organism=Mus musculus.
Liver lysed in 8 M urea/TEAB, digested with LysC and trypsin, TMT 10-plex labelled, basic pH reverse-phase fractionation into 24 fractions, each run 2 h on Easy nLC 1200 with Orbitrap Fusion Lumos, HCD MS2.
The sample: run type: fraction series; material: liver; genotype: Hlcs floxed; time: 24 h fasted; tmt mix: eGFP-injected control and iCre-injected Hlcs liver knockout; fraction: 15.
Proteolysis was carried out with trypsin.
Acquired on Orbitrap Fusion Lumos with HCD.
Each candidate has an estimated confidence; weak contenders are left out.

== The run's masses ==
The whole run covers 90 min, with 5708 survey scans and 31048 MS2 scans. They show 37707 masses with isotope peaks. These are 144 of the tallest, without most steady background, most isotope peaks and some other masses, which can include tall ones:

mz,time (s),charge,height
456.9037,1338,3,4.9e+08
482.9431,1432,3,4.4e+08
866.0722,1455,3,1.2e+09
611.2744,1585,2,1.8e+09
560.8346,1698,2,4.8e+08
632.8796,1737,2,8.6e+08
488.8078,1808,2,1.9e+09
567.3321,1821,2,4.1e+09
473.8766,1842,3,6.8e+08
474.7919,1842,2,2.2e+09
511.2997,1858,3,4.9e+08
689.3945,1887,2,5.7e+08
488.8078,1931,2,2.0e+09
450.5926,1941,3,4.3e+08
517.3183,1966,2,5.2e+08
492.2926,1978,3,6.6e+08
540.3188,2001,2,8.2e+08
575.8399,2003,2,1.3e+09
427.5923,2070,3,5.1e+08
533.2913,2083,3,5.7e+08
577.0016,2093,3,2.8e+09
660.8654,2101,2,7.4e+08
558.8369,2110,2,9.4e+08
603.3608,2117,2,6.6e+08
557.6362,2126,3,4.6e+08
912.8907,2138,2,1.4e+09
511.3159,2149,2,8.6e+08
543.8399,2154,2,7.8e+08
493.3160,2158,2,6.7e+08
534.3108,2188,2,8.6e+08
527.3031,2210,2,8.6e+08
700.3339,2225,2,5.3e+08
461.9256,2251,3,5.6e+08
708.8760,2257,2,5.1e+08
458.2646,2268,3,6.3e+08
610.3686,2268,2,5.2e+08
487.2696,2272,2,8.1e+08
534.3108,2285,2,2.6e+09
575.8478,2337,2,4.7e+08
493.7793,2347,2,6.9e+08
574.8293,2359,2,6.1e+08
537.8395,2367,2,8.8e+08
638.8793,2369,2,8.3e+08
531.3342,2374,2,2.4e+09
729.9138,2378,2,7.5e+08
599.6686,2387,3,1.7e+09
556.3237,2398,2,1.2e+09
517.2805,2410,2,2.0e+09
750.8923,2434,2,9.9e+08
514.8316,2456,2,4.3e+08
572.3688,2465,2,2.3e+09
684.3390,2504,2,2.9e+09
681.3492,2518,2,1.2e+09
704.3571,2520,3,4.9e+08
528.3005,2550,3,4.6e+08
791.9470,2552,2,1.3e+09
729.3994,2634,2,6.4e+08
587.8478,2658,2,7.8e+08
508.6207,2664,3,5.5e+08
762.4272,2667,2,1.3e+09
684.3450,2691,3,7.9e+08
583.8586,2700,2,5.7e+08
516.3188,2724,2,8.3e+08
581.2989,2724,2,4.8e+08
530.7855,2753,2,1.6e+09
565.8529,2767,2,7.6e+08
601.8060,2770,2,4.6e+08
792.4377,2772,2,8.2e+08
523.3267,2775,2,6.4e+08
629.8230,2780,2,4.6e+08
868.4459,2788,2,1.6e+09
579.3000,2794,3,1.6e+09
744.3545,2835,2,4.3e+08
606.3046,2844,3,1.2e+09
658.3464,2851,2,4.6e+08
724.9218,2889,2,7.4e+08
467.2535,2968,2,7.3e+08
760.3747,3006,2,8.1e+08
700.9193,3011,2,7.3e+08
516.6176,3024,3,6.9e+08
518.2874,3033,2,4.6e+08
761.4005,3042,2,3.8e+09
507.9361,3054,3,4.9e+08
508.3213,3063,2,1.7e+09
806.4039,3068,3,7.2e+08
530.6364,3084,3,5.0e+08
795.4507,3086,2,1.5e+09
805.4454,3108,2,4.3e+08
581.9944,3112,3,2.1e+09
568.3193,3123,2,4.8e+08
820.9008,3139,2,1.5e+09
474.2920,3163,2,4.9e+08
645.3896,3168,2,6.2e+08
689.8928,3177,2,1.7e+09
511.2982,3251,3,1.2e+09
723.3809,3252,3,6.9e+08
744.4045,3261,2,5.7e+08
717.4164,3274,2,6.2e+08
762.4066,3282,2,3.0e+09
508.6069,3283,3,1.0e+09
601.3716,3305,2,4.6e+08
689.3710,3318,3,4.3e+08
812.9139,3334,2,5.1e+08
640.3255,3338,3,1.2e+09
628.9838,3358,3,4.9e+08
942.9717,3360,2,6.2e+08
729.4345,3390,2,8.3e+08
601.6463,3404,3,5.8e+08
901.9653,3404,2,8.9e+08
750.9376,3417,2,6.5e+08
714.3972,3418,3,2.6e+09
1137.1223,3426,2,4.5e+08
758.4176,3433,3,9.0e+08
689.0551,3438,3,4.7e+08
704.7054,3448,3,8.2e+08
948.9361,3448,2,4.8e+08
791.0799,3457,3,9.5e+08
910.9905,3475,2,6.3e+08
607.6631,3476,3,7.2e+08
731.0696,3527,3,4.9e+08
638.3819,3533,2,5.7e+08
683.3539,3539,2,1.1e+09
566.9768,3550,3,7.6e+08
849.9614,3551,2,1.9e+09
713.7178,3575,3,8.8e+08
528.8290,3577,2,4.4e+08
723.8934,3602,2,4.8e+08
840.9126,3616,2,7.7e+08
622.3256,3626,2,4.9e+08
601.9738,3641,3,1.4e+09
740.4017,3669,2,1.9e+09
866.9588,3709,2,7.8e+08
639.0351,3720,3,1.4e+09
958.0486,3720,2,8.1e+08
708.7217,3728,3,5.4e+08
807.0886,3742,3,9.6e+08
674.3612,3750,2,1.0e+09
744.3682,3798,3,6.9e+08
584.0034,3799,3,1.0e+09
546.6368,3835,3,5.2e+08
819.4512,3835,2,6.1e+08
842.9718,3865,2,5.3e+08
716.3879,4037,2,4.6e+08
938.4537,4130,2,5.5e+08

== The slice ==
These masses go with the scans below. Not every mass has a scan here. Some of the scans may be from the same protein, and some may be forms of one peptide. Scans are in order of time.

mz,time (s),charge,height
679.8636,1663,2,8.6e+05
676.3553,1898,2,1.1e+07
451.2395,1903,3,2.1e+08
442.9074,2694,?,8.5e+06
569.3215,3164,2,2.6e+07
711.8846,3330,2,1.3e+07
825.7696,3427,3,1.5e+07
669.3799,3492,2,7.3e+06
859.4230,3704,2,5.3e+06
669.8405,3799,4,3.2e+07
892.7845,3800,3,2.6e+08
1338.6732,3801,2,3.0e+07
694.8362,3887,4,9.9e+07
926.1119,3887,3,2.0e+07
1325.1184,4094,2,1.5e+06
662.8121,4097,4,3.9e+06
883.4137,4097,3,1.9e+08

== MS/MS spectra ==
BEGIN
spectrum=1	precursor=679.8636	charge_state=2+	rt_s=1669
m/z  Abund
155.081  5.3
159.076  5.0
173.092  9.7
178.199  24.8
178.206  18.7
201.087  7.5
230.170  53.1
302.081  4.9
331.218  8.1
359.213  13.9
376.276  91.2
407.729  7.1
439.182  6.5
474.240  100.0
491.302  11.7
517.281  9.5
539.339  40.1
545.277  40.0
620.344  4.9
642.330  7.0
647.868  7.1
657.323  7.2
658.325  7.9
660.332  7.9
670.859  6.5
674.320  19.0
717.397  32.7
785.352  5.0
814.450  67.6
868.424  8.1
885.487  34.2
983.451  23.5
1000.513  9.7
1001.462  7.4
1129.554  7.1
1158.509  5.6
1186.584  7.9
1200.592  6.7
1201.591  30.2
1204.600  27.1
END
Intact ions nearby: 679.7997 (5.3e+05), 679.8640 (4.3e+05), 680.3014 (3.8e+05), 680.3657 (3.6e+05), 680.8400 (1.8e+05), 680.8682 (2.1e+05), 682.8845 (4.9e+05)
Putative peptide: [+229.1629]-EDAPPEDK[+229.1629] 99%
Protein: Phosphatidate cytidylyltransferase 2 (Cds2, Q99L43)
Marked peaks:
  230.17 cleaved tag
  331.22 a(1)+
  359.21 b(1)+
  376.28 y(1)+
  407.73 y(5)++
  439.18 internal PPED
  474.24 b(2)+
  491.30 y(2)+
  517.28 a(3)+
  545.28 b(3)+
  620.34 y(3)+
  642.33 b(4)+
  670.86 precursor-H2O++
  717.40 y(4)+
  814.45 y(5)+
  868.42 b(6)+
  885.49 y(6)+
  983.45 b(7)+
  1000.51 y(7)+

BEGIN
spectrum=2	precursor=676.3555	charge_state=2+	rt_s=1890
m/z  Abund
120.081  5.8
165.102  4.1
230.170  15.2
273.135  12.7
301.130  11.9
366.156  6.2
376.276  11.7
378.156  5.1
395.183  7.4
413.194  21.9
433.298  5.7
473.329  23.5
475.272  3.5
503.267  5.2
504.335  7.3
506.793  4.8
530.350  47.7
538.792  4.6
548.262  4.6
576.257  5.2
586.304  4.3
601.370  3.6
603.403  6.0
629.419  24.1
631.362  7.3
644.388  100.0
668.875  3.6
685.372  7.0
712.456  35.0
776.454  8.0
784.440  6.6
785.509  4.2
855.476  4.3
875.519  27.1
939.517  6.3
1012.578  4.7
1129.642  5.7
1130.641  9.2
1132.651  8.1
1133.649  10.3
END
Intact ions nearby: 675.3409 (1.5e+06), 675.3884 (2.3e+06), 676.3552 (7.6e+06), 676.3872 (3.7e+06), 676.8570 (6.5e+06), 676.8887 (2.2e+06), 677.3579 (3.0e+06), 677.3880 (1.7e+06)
Putative peptide: FQHYM[+15.9949]VGPK[+229.1629] 99%
Protein: Indolethylamine N-methyltransferase (Inmt, P40936)
Marked peaks:
  120.08 Imm-F
  230.17 cleaved tag
  376.28 y(1)+
  395.18 b(3)-H2O+
  413.19 b(3)+
  473.33 y(2)+
  506.79 y(7)-CH4SO++
  530.35 y(3)+
  538.79 y(7)++
  548.26 a(4)+
  576.26 b(4)+
  629.42 y(4)+
  712.46 y(5)-CH4SO+
  776.45 y(5)+
  875.52 y(6)-CH4SO+
  939.52 y(6)+
  1012.58 y(7)-CH4SO+

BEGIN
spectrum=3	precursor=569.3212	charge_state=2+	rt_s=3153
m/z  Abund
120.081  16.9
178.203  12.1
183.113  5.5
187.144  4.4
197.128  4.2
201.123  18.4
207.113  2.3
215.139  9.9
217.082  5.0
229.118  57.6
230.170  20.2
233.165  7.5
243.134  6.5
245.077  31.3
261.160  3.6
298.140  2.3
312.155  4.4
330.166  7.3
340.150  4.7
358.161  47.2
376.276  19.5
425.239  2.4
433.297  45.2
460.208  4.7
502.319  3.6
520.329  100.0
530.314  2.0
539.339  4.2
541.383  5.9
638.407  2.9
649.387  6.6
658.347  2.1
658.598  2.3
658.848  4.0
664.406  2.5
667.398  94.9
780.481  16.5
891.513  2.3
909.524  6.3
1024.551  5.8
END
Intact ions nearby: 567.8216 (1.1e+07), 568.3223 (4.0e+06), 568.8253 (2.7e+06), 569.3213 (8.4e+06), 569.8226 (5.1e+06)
Putative peptide: IDELFSGK[+229.1629] 99%
Protein: CD81 antigen (Cd81, P35762)
Marked peaks:
  120.08 Imm-F
  201.12 a(2)+
  215.14 internal EL-CO
  217.08 internal DE-CO
  229.12 b(2)+
  230.17 cleaved tag
  233.17 internal LF-CO
  243.13 internal EL
  245.08 internal DE
  261.16 internal LF
  330.17 a(3)+
  340.15 b(3)-H2O+
  358.16 b(3)+
  376.28 y(1)+
  433.30 y(2)+
  502.32 y(3)-H2O+
  520.33 y(3)+
  649.39 y(4)-H2O+
  667.40 y(4)+
  780.48 y(5)+
  891.51 y(6)-H2O+
  909.52 y(6)+
  1024.55 y(7)+

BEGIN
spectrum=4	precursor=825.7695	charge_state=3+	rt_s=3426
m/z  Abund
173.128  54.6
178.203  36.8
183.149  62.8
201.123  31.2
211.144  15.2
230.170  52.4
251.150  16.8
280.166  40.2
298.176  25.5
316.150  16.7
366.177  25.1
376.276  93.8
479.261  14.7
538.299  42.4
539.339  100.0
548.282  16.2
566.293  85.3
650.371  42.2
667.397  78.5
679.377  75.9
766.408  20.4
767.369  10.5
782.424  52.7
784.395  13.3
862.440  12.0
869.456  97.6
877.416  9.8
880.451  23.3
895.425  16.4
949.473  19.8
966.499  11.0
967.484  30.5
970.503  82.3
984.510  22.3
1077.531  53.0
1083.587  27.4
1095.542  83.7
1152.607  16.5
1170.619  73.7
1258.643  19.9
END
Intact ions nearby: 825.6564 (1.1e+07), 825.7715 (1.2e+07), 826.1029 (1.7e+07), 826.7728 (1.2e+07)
Putative peptide: TVDLHISNSQPISLTSDQYK[+229.1629] 99%
Protein: Interferon regulatory factor 3 (Irf3, P70671)
Marked peaks:
  173.13 a(2)+
  183.15 internal PI-CO
  201.12 b(2)+
  211.14 internal PI
  230.17 cleaved tag
  251.15 internal LH
  280.17 internal PIS-H2O
  298.18 internal PIS
  316.15 b(3)+
  366.18 internal DLH
  376.28 y(1)+
  479.26 internal DLHI
  538.30 a(5)+
  539.34 y(2)+
  566.29 b(5)+
  650.37 y(3)-NH3+
  667.40 y(3)+
  679.38 b(6)+
  766.41 b(7)+
  782.42 y(4)+
  862.44 b(8)-H2O+
  869.46 y(5)+
  880.45 b(8)+
  949.47 b(9)-H2O+
  967.48 b(9)+
  970.50 y(6)+
  1077.53 b(10)-H2O+
  1083.59 y(7)+
  1095.54 b(10)+
  1152.61 y(8)-H2O+
  1170.62 y(8)+

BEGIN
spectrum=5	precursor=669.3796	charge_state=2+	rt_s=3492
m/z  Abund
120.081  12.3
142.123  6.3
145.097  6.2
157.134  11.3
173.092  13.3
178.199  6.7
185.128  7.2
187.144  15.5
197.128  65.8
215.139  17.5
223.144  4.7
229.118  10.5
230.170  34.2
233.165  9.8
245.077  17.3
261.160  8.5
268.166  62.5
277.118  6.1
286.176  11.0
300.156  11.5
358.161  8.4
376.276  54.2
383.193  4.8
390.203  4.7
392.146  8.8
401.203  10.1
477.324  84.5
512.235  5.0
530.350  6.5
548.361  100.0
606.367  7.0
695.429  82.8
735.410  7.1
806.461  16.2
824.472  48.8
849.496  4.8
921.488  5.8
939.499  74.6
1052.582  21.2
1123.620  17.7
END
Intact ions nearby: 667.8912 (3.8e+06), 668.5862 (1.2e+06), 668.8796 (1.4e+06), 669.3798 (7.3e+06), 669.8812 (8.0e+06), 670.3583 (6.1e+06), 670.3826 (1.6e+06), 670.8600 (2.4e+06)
Putative peptide: ITALDEFATK[+229.1629] 99%
Protein: Spectrin alpha chain, non-erythrocytic 1 (Sptan1, P16546)
Marked peaks:
  120.08 Imm-F
  145.10 internal TA-CO
  157.13 internal AL-CO
  173.09 internal TA
  185.13 internal AL
  187.14 a(2)+
  197.13 b(2)-H2O+
  215.14 b(2)+
  229.12 internal LD
  230.17 cleaved tag
  245.08 internal DE
  268.17 b(3)-H2O+
  277.12 internal EF
  286.18 b(3)+
  300.16 internal ALD
  358.16 internal LDE
  376.28 y(1)+
  392.15 internal DEF
  401.20 internal TALD
  477.32 y(2)+
  530.35 y(3)-H2O+
  548.36 y(3)+
  695.43 y(4)+
  806.46 y(5)-H2O+
  824.47 y(5)+
  921.49 y(6)-H2O+
  939.50 y(6)+
  1052.58 y(7)+
  1123.62 y(8)+

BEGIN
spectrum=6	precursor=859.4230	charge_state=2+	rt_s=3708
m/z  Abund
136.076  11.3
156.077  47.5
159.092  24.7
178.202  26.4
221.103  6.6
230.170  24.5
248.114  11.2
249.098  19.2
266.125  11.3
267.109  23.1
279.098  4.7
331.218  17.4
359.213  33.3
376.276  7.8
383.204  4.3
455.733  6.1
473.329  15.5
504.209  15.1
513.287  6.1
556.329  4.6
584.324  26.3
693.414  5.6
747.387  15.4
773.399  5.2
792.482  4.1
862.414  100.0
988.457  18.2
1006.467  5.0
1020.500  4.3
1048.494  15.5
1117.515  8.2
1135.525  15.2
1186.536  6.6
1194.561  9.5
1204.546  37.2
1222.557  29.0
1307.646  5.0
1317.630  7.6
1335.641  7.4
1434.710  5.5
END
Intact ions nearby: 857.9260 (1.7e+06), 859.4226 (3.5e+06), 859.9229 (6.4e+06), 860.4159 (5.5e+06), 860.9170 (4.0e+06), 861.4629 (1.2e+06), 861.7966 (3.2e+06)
Putative peptide: [+229.1629]-EPGAYDWSSIVQH 99%
Protein: Indolethylamine N-methyltransferase (Inmt, P40936)
Marked peaks:
  136.08 Imm-Y
  156.08 y(1)+
  159.09 Imm-W
  230.17 cleaved tag
  266.13 y(2)-H2O+
  267.11 y(2)-NH3+
  279.10 internal YD
  331.22 a(1)+
  359.21 b(1)+
  383.20 y(3)+
  504.21 internal PGAYD
  513.29 b(3)+
  556.33 a(4)+
  584.32 b(4)+
  747.39 b(5)+
  862.41 b(6)+
  1020.50 a(7)+
  1048.49 b(7)+
  1117.52 b(8)-H2O+
  1135.53 b(8)+
  1194.56 a(9)+
  1204.55 b(9)-H2O+
  1222.56 b(9)+
  1307.65 a(10)+
  1317.63 b(10)-H2O+
  1335.64 b(10)+
  1434.71 b(11)+

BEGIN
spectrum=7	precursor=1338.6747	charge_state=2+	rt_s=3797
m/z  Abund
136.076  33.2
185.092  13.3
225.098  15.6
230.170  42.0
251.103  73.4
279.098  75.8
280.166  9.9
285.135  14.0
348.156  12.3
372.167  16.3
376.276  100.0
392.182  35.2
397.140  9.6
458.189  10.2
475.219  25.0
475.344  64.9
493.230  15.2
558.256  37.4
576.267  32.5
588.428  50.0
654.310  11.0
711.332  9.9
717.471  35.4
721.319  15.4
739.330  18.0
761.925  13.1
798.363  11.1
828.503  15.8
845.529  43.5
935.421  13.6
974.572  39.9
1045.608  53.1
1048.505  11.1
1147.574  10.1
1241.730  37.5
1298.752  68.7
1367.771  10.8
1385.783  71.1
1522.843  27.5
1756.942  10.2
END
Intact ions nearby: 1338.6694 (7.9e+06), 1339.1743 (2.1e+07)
Putative peptide: DYLTTYYSFHSGPVAEQEIVK[+229.1629] 99%
Protein: Indolethylamine N-methyltransferase (Inmt, P40936)
Marked peaks:
  136.08 Imm-Y
  225.10 internal HS
  230.17 cleaved tag
  251.10 a(2)+
  279.10 b(2)+
  285.14 internal FH
  372.17 internal SFH
  376.28 y(1)+
  392.18 b(3)+
  458.19 internal AEQE
  475.22 b(4)-H2O+
  475.34 y(2)+
  493.23 b(4)+
  576.27 b(5)-H2O+
  588.43 y(3)+
  654.31 internal PVAEQE
  717.47 y(4)+
  739.33 b(6)-H2O+
  761.93 y(12)++
  828.50 y(5)-NH3+
  845.53 y(5)+
  974.57 y(6)+
  1045.61 y(7)+
  1241.73 y(9)+
  1298.75 y(10)+
  1367.77 y(11)-H2O+
  1385.78 y(11)+
  1522.84 y(12)+
  1756.94 y(14)+

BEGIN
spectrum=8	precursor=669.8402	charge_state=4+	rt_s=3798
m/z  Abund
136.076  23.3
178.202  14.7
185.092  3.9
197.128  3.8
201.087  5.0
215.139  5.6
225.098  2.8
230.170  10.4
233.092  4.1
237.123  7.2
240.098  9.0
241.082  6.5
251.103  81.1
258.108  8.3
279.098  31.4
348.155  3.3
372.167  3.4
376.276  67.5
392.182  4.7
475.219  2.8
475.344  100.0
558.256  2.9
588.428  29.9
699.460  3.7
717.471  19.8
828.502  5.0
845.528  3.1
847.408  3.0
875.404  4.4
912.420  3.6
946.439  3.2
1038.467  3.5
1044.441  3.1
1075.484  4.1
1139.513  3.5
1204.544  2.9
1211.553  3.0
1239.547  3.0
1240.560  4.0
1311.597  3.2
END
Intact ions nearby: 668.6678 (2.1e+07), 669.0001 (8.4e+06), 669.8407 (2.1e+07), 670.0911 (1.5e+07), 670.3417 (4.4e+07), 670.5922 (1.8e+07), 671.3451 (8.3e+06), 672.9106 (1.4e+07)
The same neutral mass as scan 7, in a different charge state and at about the same time. Shared peaks include scan 7's b(2)+, b(3)+, y(1)+, y(2)+, y(3)+, y(4)+ and y(5)+.
Putative peptide: DYLTTYYSFHSGPVAEQEIVK[+229.1629] 90%
Protein: Indolethylamine N-methyltransferase (Inmt, P40936)
Marked peaks:
  136.08 Imm-Y
  197.13 internal PV
  201.09 internal AE
  215.14 internal LT
  225.10 internal HS
  230.17 cleaved tag
  240.10 internal EQ-H2O
  251.10 a(2)+
  258.11 internal EQ
  279.10 b(2)+
  372.17 internal SFH
  376.28 y(1)+
  392.18 b(3)+
  475.22 b(4)-H2O+
  475.34 y(2)+
  588.43 y(3)+
  699.46 y(4)-H2O+
  717.47 y(4)+
  828.50 y(5)-NH3+
  845.53 y(5)+

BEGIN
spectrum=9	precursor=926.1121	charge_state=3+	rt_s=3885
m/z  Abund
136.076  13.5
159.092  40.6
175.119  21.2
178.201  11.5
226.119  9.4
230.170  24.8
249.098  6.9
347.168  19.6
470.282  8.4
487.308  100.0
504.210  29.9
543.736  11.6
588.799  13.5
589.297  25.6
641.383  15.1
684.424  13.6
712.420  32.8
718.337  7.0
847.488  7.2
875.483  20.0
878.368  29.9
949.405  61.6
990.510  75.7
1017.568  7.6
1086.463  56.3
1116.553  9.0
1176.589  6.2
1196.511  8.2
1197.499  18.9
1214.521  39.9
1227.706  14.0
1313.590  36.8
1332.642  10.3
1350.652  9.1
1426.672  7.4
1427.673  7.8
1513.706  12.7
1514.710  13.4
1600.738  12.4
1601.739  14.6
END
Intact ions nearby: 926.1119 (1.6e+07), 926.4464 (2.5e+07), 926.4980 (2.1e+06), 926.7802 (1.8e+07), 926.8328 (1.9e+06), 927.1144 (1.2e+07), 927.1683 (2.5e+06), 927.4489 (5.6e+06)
Putative peptide: K[+229.1629]EPGAYDWSSIVQHAC[+57.0215]ELEGDR 98%
Protein: Indolethylamine N-methyltransferase (Inmt, P40936)
Marked peaks:
  136.08 Imm-Y
  159.09 Imm-W
  175.12 y(1)+
  226.12 internal PGA
  230.17 cleaved tag
  347.17 y(3)+
  470.28 b(2)-NH3+
  487.31 b(2)+
  504.21 internal PGAYD
  543.74 y(9)++
  588.80 b(8)++
  589.30 y(5)+
  641.38 b(4)+
  684.42 a(5)+
  712.42 b(5)+
  718.34 y(6)+
  847.49 a(6)+
  875.48 b(6)+
  878.37 y(7)+
  949.41 y(8)+
  990.51 b(7)+
  1086.46 y(9)+
  1176.59 b(8)+
  1196.51 y(10)-H2O+
  1197.50 y(10)-NH3+
  1214.52 y(10)+
  1313.59 y(11)+
  1332.64 b(10)-H2O+
  1350.65 b(10)+
  1426.67 y(12)+
  1427.67 y(12)+ isotope
  1513.71 y(13)+
  1514.71 y(13)+ isotope
  1600.74 y(14)+
  1601.74 y(14)+ isotope

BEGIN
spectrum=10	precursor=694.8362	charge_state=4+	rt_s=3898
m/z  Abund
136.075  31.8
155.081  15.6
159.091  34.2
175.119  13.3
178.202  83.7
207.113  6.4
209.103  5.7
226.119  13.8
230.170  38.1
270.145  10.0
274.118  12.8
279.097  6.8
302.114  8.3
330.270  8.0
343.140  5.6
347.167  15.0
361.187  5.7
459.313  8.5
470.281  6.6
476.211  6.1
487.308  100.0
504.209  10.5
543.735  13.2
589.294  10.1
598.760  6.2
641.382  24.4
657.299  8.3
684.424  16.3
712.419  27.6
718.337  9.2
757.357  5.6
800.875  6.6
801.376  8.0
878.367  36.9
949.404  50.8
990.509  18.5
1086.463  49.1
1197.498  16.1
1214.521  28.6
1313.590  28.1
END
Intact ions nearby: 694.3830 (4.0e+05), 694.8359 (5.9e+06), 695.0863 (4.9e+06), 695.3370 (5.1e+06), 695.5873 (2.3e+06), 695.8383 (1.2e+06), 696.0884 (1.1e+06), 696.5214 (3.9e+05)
Same neutral mass as scan 9, at another charge and at about the same time. Recurring here: scan 9's y(5)+, y(6)+, y(7)+, y(8)+, y(9)+, y(9)++, y(10)+ and y(11)+.
Putative peptide: K[+229.1629]EPGAYDWSSIVQHAC[+57.0215]ELEGDR 90% / [+229.1629]-KEPGAYDWSSIVQHAC[+57.0215]ELEGDR 10%
The site of the modification is ambiguous.
Protein: Indolethylamine N-methyltransferase (Inmt, P40936)
Marked peaks under the best match:
  136.08 Imm-Y
  155.08 internal PG
  159.09 Imm-W
  175.12 y(1)+
  209.10 internal HA
  226.12 internal PGA
  230.17 cleaved tag
  274.12 internal WS
  279.10 internal YD
  302.11 internal DW
  330.27 a(1)+
  347.17 y(3)+
  459.31 a(2)+
  470.28 b(2)-NH3+
  476.21 y(4)+
  487.31 b(2)+
  504.21 internal PGAYD
  543.74 y(9)++
  589.29 y(5)+
  598.76 y(10)-H2O++
  641.38 b(4)+
  657.30 y(11)++
  684.42 a(5)+
  712.42 b(5)+
  718.34 y(6)+
  757.36 y(13)++
  800.88 y(14)++
  801.38 y(14)++ isotope
  878.37 y(7)+
  949.40 y(8)+
  990.51 b(7)+
  1086.46 y(9)+
  1197.50 y(10)-NH3+
  1214.52 y(10)+
  1313.59 y(11)+

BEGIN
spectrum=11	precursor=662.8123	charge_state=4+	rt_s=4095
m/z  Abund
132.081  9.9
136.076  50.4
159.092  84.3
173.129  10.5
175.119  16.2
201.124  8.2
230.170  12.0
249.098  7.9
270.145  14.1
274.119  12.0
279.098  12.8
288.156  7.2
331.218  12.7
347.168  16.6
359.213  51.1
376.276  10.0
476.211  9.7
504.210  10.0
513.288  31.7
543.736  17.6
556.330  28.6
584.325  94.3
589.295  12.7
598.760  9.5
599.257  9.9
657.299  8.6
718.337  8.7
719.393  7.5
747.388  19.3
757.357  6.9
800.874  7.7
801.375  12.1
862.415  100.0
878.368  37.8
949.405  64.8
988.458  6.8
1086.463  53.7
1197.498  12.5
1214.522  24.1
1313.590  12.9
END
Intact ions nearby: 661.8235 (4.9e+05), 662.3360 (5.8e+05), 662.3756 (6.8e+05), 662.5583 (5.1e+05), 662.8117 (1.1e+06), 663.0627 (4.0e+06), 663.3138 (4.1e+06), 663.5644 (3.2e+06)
Compared with scan 9, the neutral mass is about 128.09 Da lighter. The peaks in common include scan 9's y(5)+, y(6)+, y(7)+, y(8)+, y(9)+, y(9)++, y(10)+ and y(11)+. Moved by the same mass: scan 9's b(2)+ to 359.21 (b(1)+ here), b(4)+ to 513.29 (b(3)+ here), b(5)+ to 584.33 (b(4)+ here), b(6)+ to 747.39 (b(5)+ here), b(7)+ to 862.42 (b(6)+ here).
Putative peptide: [+229.1629]-EPGAYDWSSIVQHAC[+57.0215]ELEGDR 99%
Protein: Indolethylamine N-methyltransferase (Inmt, P40936)
Marked peaks:
  136.08 Imm-Y
  159.09 Imm-W
  173.13 internal SI-CO
  175.12 y(1)+
  201.12 internal SI
  230.17 cleaved tag
  270.15 internal SSI-H2O
  274.12 internal WS
  279.10 internal YD
  288.16 internal SSI
  331.22 a(1)+
  347.17 y(3)+
  359.21 b(1)+
  476.21 y(4)+
  504.21 internal PGAYD
  513.29 b(3)+
  543.74 y(9)++
  556.33 a(4)+
  584.33 b(4)+
  589.30 y(5)+
  598.76 y(10)-H2O++
  599.26 y(10)-NH3++
  657.30 y(11)++
  718.34 y(6)+
  719.39 a(5)+
  747.39 b(5)+
  757.36 y(13)++
  800.87 y(14)++
  801.38 y(14)++ isotope
  862.42 b(6)+
  878.37 y(7)+
  949.41 y(8)+
  1086.46 y(9)+
  1197.50 y(10)-NH3+
  1214.52 y(10)+
  1313.59 y(11)+

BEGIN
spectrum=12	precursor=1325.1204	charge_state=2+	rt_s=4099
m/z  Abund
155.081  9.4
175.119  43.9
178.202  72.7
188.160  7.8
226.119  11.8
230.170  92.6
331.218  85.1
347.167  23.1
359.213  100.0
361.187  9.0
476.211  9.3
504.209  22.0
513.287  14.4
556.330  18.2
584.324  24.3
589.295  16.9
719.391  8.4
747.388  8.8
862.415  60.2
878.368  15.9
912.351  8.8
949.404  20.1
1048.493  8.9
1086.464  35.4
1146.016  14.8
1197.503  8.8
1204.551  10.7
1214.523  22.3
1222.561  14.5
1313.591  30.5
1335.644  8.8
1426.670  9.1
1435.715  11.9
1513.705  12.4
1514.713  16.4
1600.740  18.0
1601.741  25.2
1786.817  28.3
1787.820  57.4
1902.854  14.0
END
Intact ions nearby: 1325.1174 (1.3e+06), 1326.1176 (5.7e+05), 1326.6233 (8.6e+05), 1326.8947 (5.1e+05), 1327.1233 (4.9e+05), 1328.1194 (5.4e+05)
Putative peptide: [+229.1629]-EPGAYDWSSIVQHAC[+57.0215]ELEGDR picked at isotope +1 99%
Protein: Indolethylamine N-methyltransferase (Inmt, P40936)
Marked peaks:
  155.08 internal PG
  175.12 y(1)+
  226.12 internal PGA
  230.17 cleaved tag
  331.22 a(1)+
  347.17 y(3)+
  359.21 b(1)+
  476.21 y(4)+
  504.21 internal PGAYD
  513.29 b(3)+
  556.33 a(4)+
  584.32 b(4)+
  589.30 y(5)+
  719.39 a(5)+
  747.39 b(5)+
  862.42 b(6)+
  878.37 y(7)+
  949.40 y(8)+
  1048.49 b(7)+
  1086.46 y(9)+
  1197.50 y(10)-NH3+
  1204.55 b(9)-H2O+
  1214.52 y(10)+
  1222.56 b(9)+
  1313.59 y(11)+
  1335.64 b(10)+
  1426.67 y(12)+
  1513.71 y(13)+
  1514.71 y(13)+ isotope
  1600.74 y(14)+
  1601.74 y(14)+ isotope
  1786.82 y(15)+
  1787.82 y(15)+ isotope

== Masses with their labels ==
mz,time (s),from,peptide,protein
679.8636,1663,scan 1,[+229.1629]-EDAPPEDK[+229.1629],Cds2
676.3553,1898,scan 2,FQHYM[+15.9949]VGPK[+229.1629],Inmt
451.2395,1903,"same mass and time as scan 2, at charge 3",FQHYM[+15.9949]VGPK[+229.1629],Inmt
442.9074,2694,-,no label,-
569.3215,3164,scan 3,IDELFSGK[+229.1629],Cd81
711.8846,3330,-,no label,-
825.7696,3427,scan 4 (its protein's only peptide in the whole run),TVDLHISNSQPISLTSDQYK[+229.1629],Irf3 (rests on one peptide)
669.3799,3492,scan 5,ITALDEFATK[+229.1629],Sptan1
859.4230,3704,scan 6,[+229.1629]-EPGAYDWSSIVQH,Inmt
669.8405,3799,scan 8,DYLTTYYSFHSGPVAEQEIVK[+229.1629],Inmt
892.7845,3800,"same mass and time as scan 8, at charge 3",DYLTTYYSFHSGPVAEQEIVK[+229.1629],Inmt
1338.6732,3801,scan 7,DYLTTYYSFHSGPVAEQEIVK[+229.1629],Inmt
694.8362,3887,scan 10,K[+229.1629]EPGAYDWSSIVQHAC[+57.0215]ELEGDR (site uncertain),Inmt
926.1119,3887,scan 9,K[+229.1629]EPGAYDWSSIVQHAC[+57.0215]ELEGDR,Inmt
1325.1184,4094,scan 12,[+229.1629]-EPGAYDWSSIVQHAC[+57.0215]ELEGDR picked at isotope +1,Inmt
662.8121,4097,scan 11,[+229.1629]-EPGAYDWSSIVQHAC[+57.0215]ELEGDR,Inmt
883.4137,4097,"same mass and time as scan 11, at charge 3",[+229.1629]-EPGAYDWSSIVQHAC[+57.0215]ELEGDR,Inmt

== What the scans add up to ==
- Scans 2, 6, 7, 8, 9, 10, 11 and 12: 5 peptides of Indolethylamine N-methyltransferase (Inmt, P40936). These scans cover residues 20-40, 101-122 and 202-210 of its 264 residues.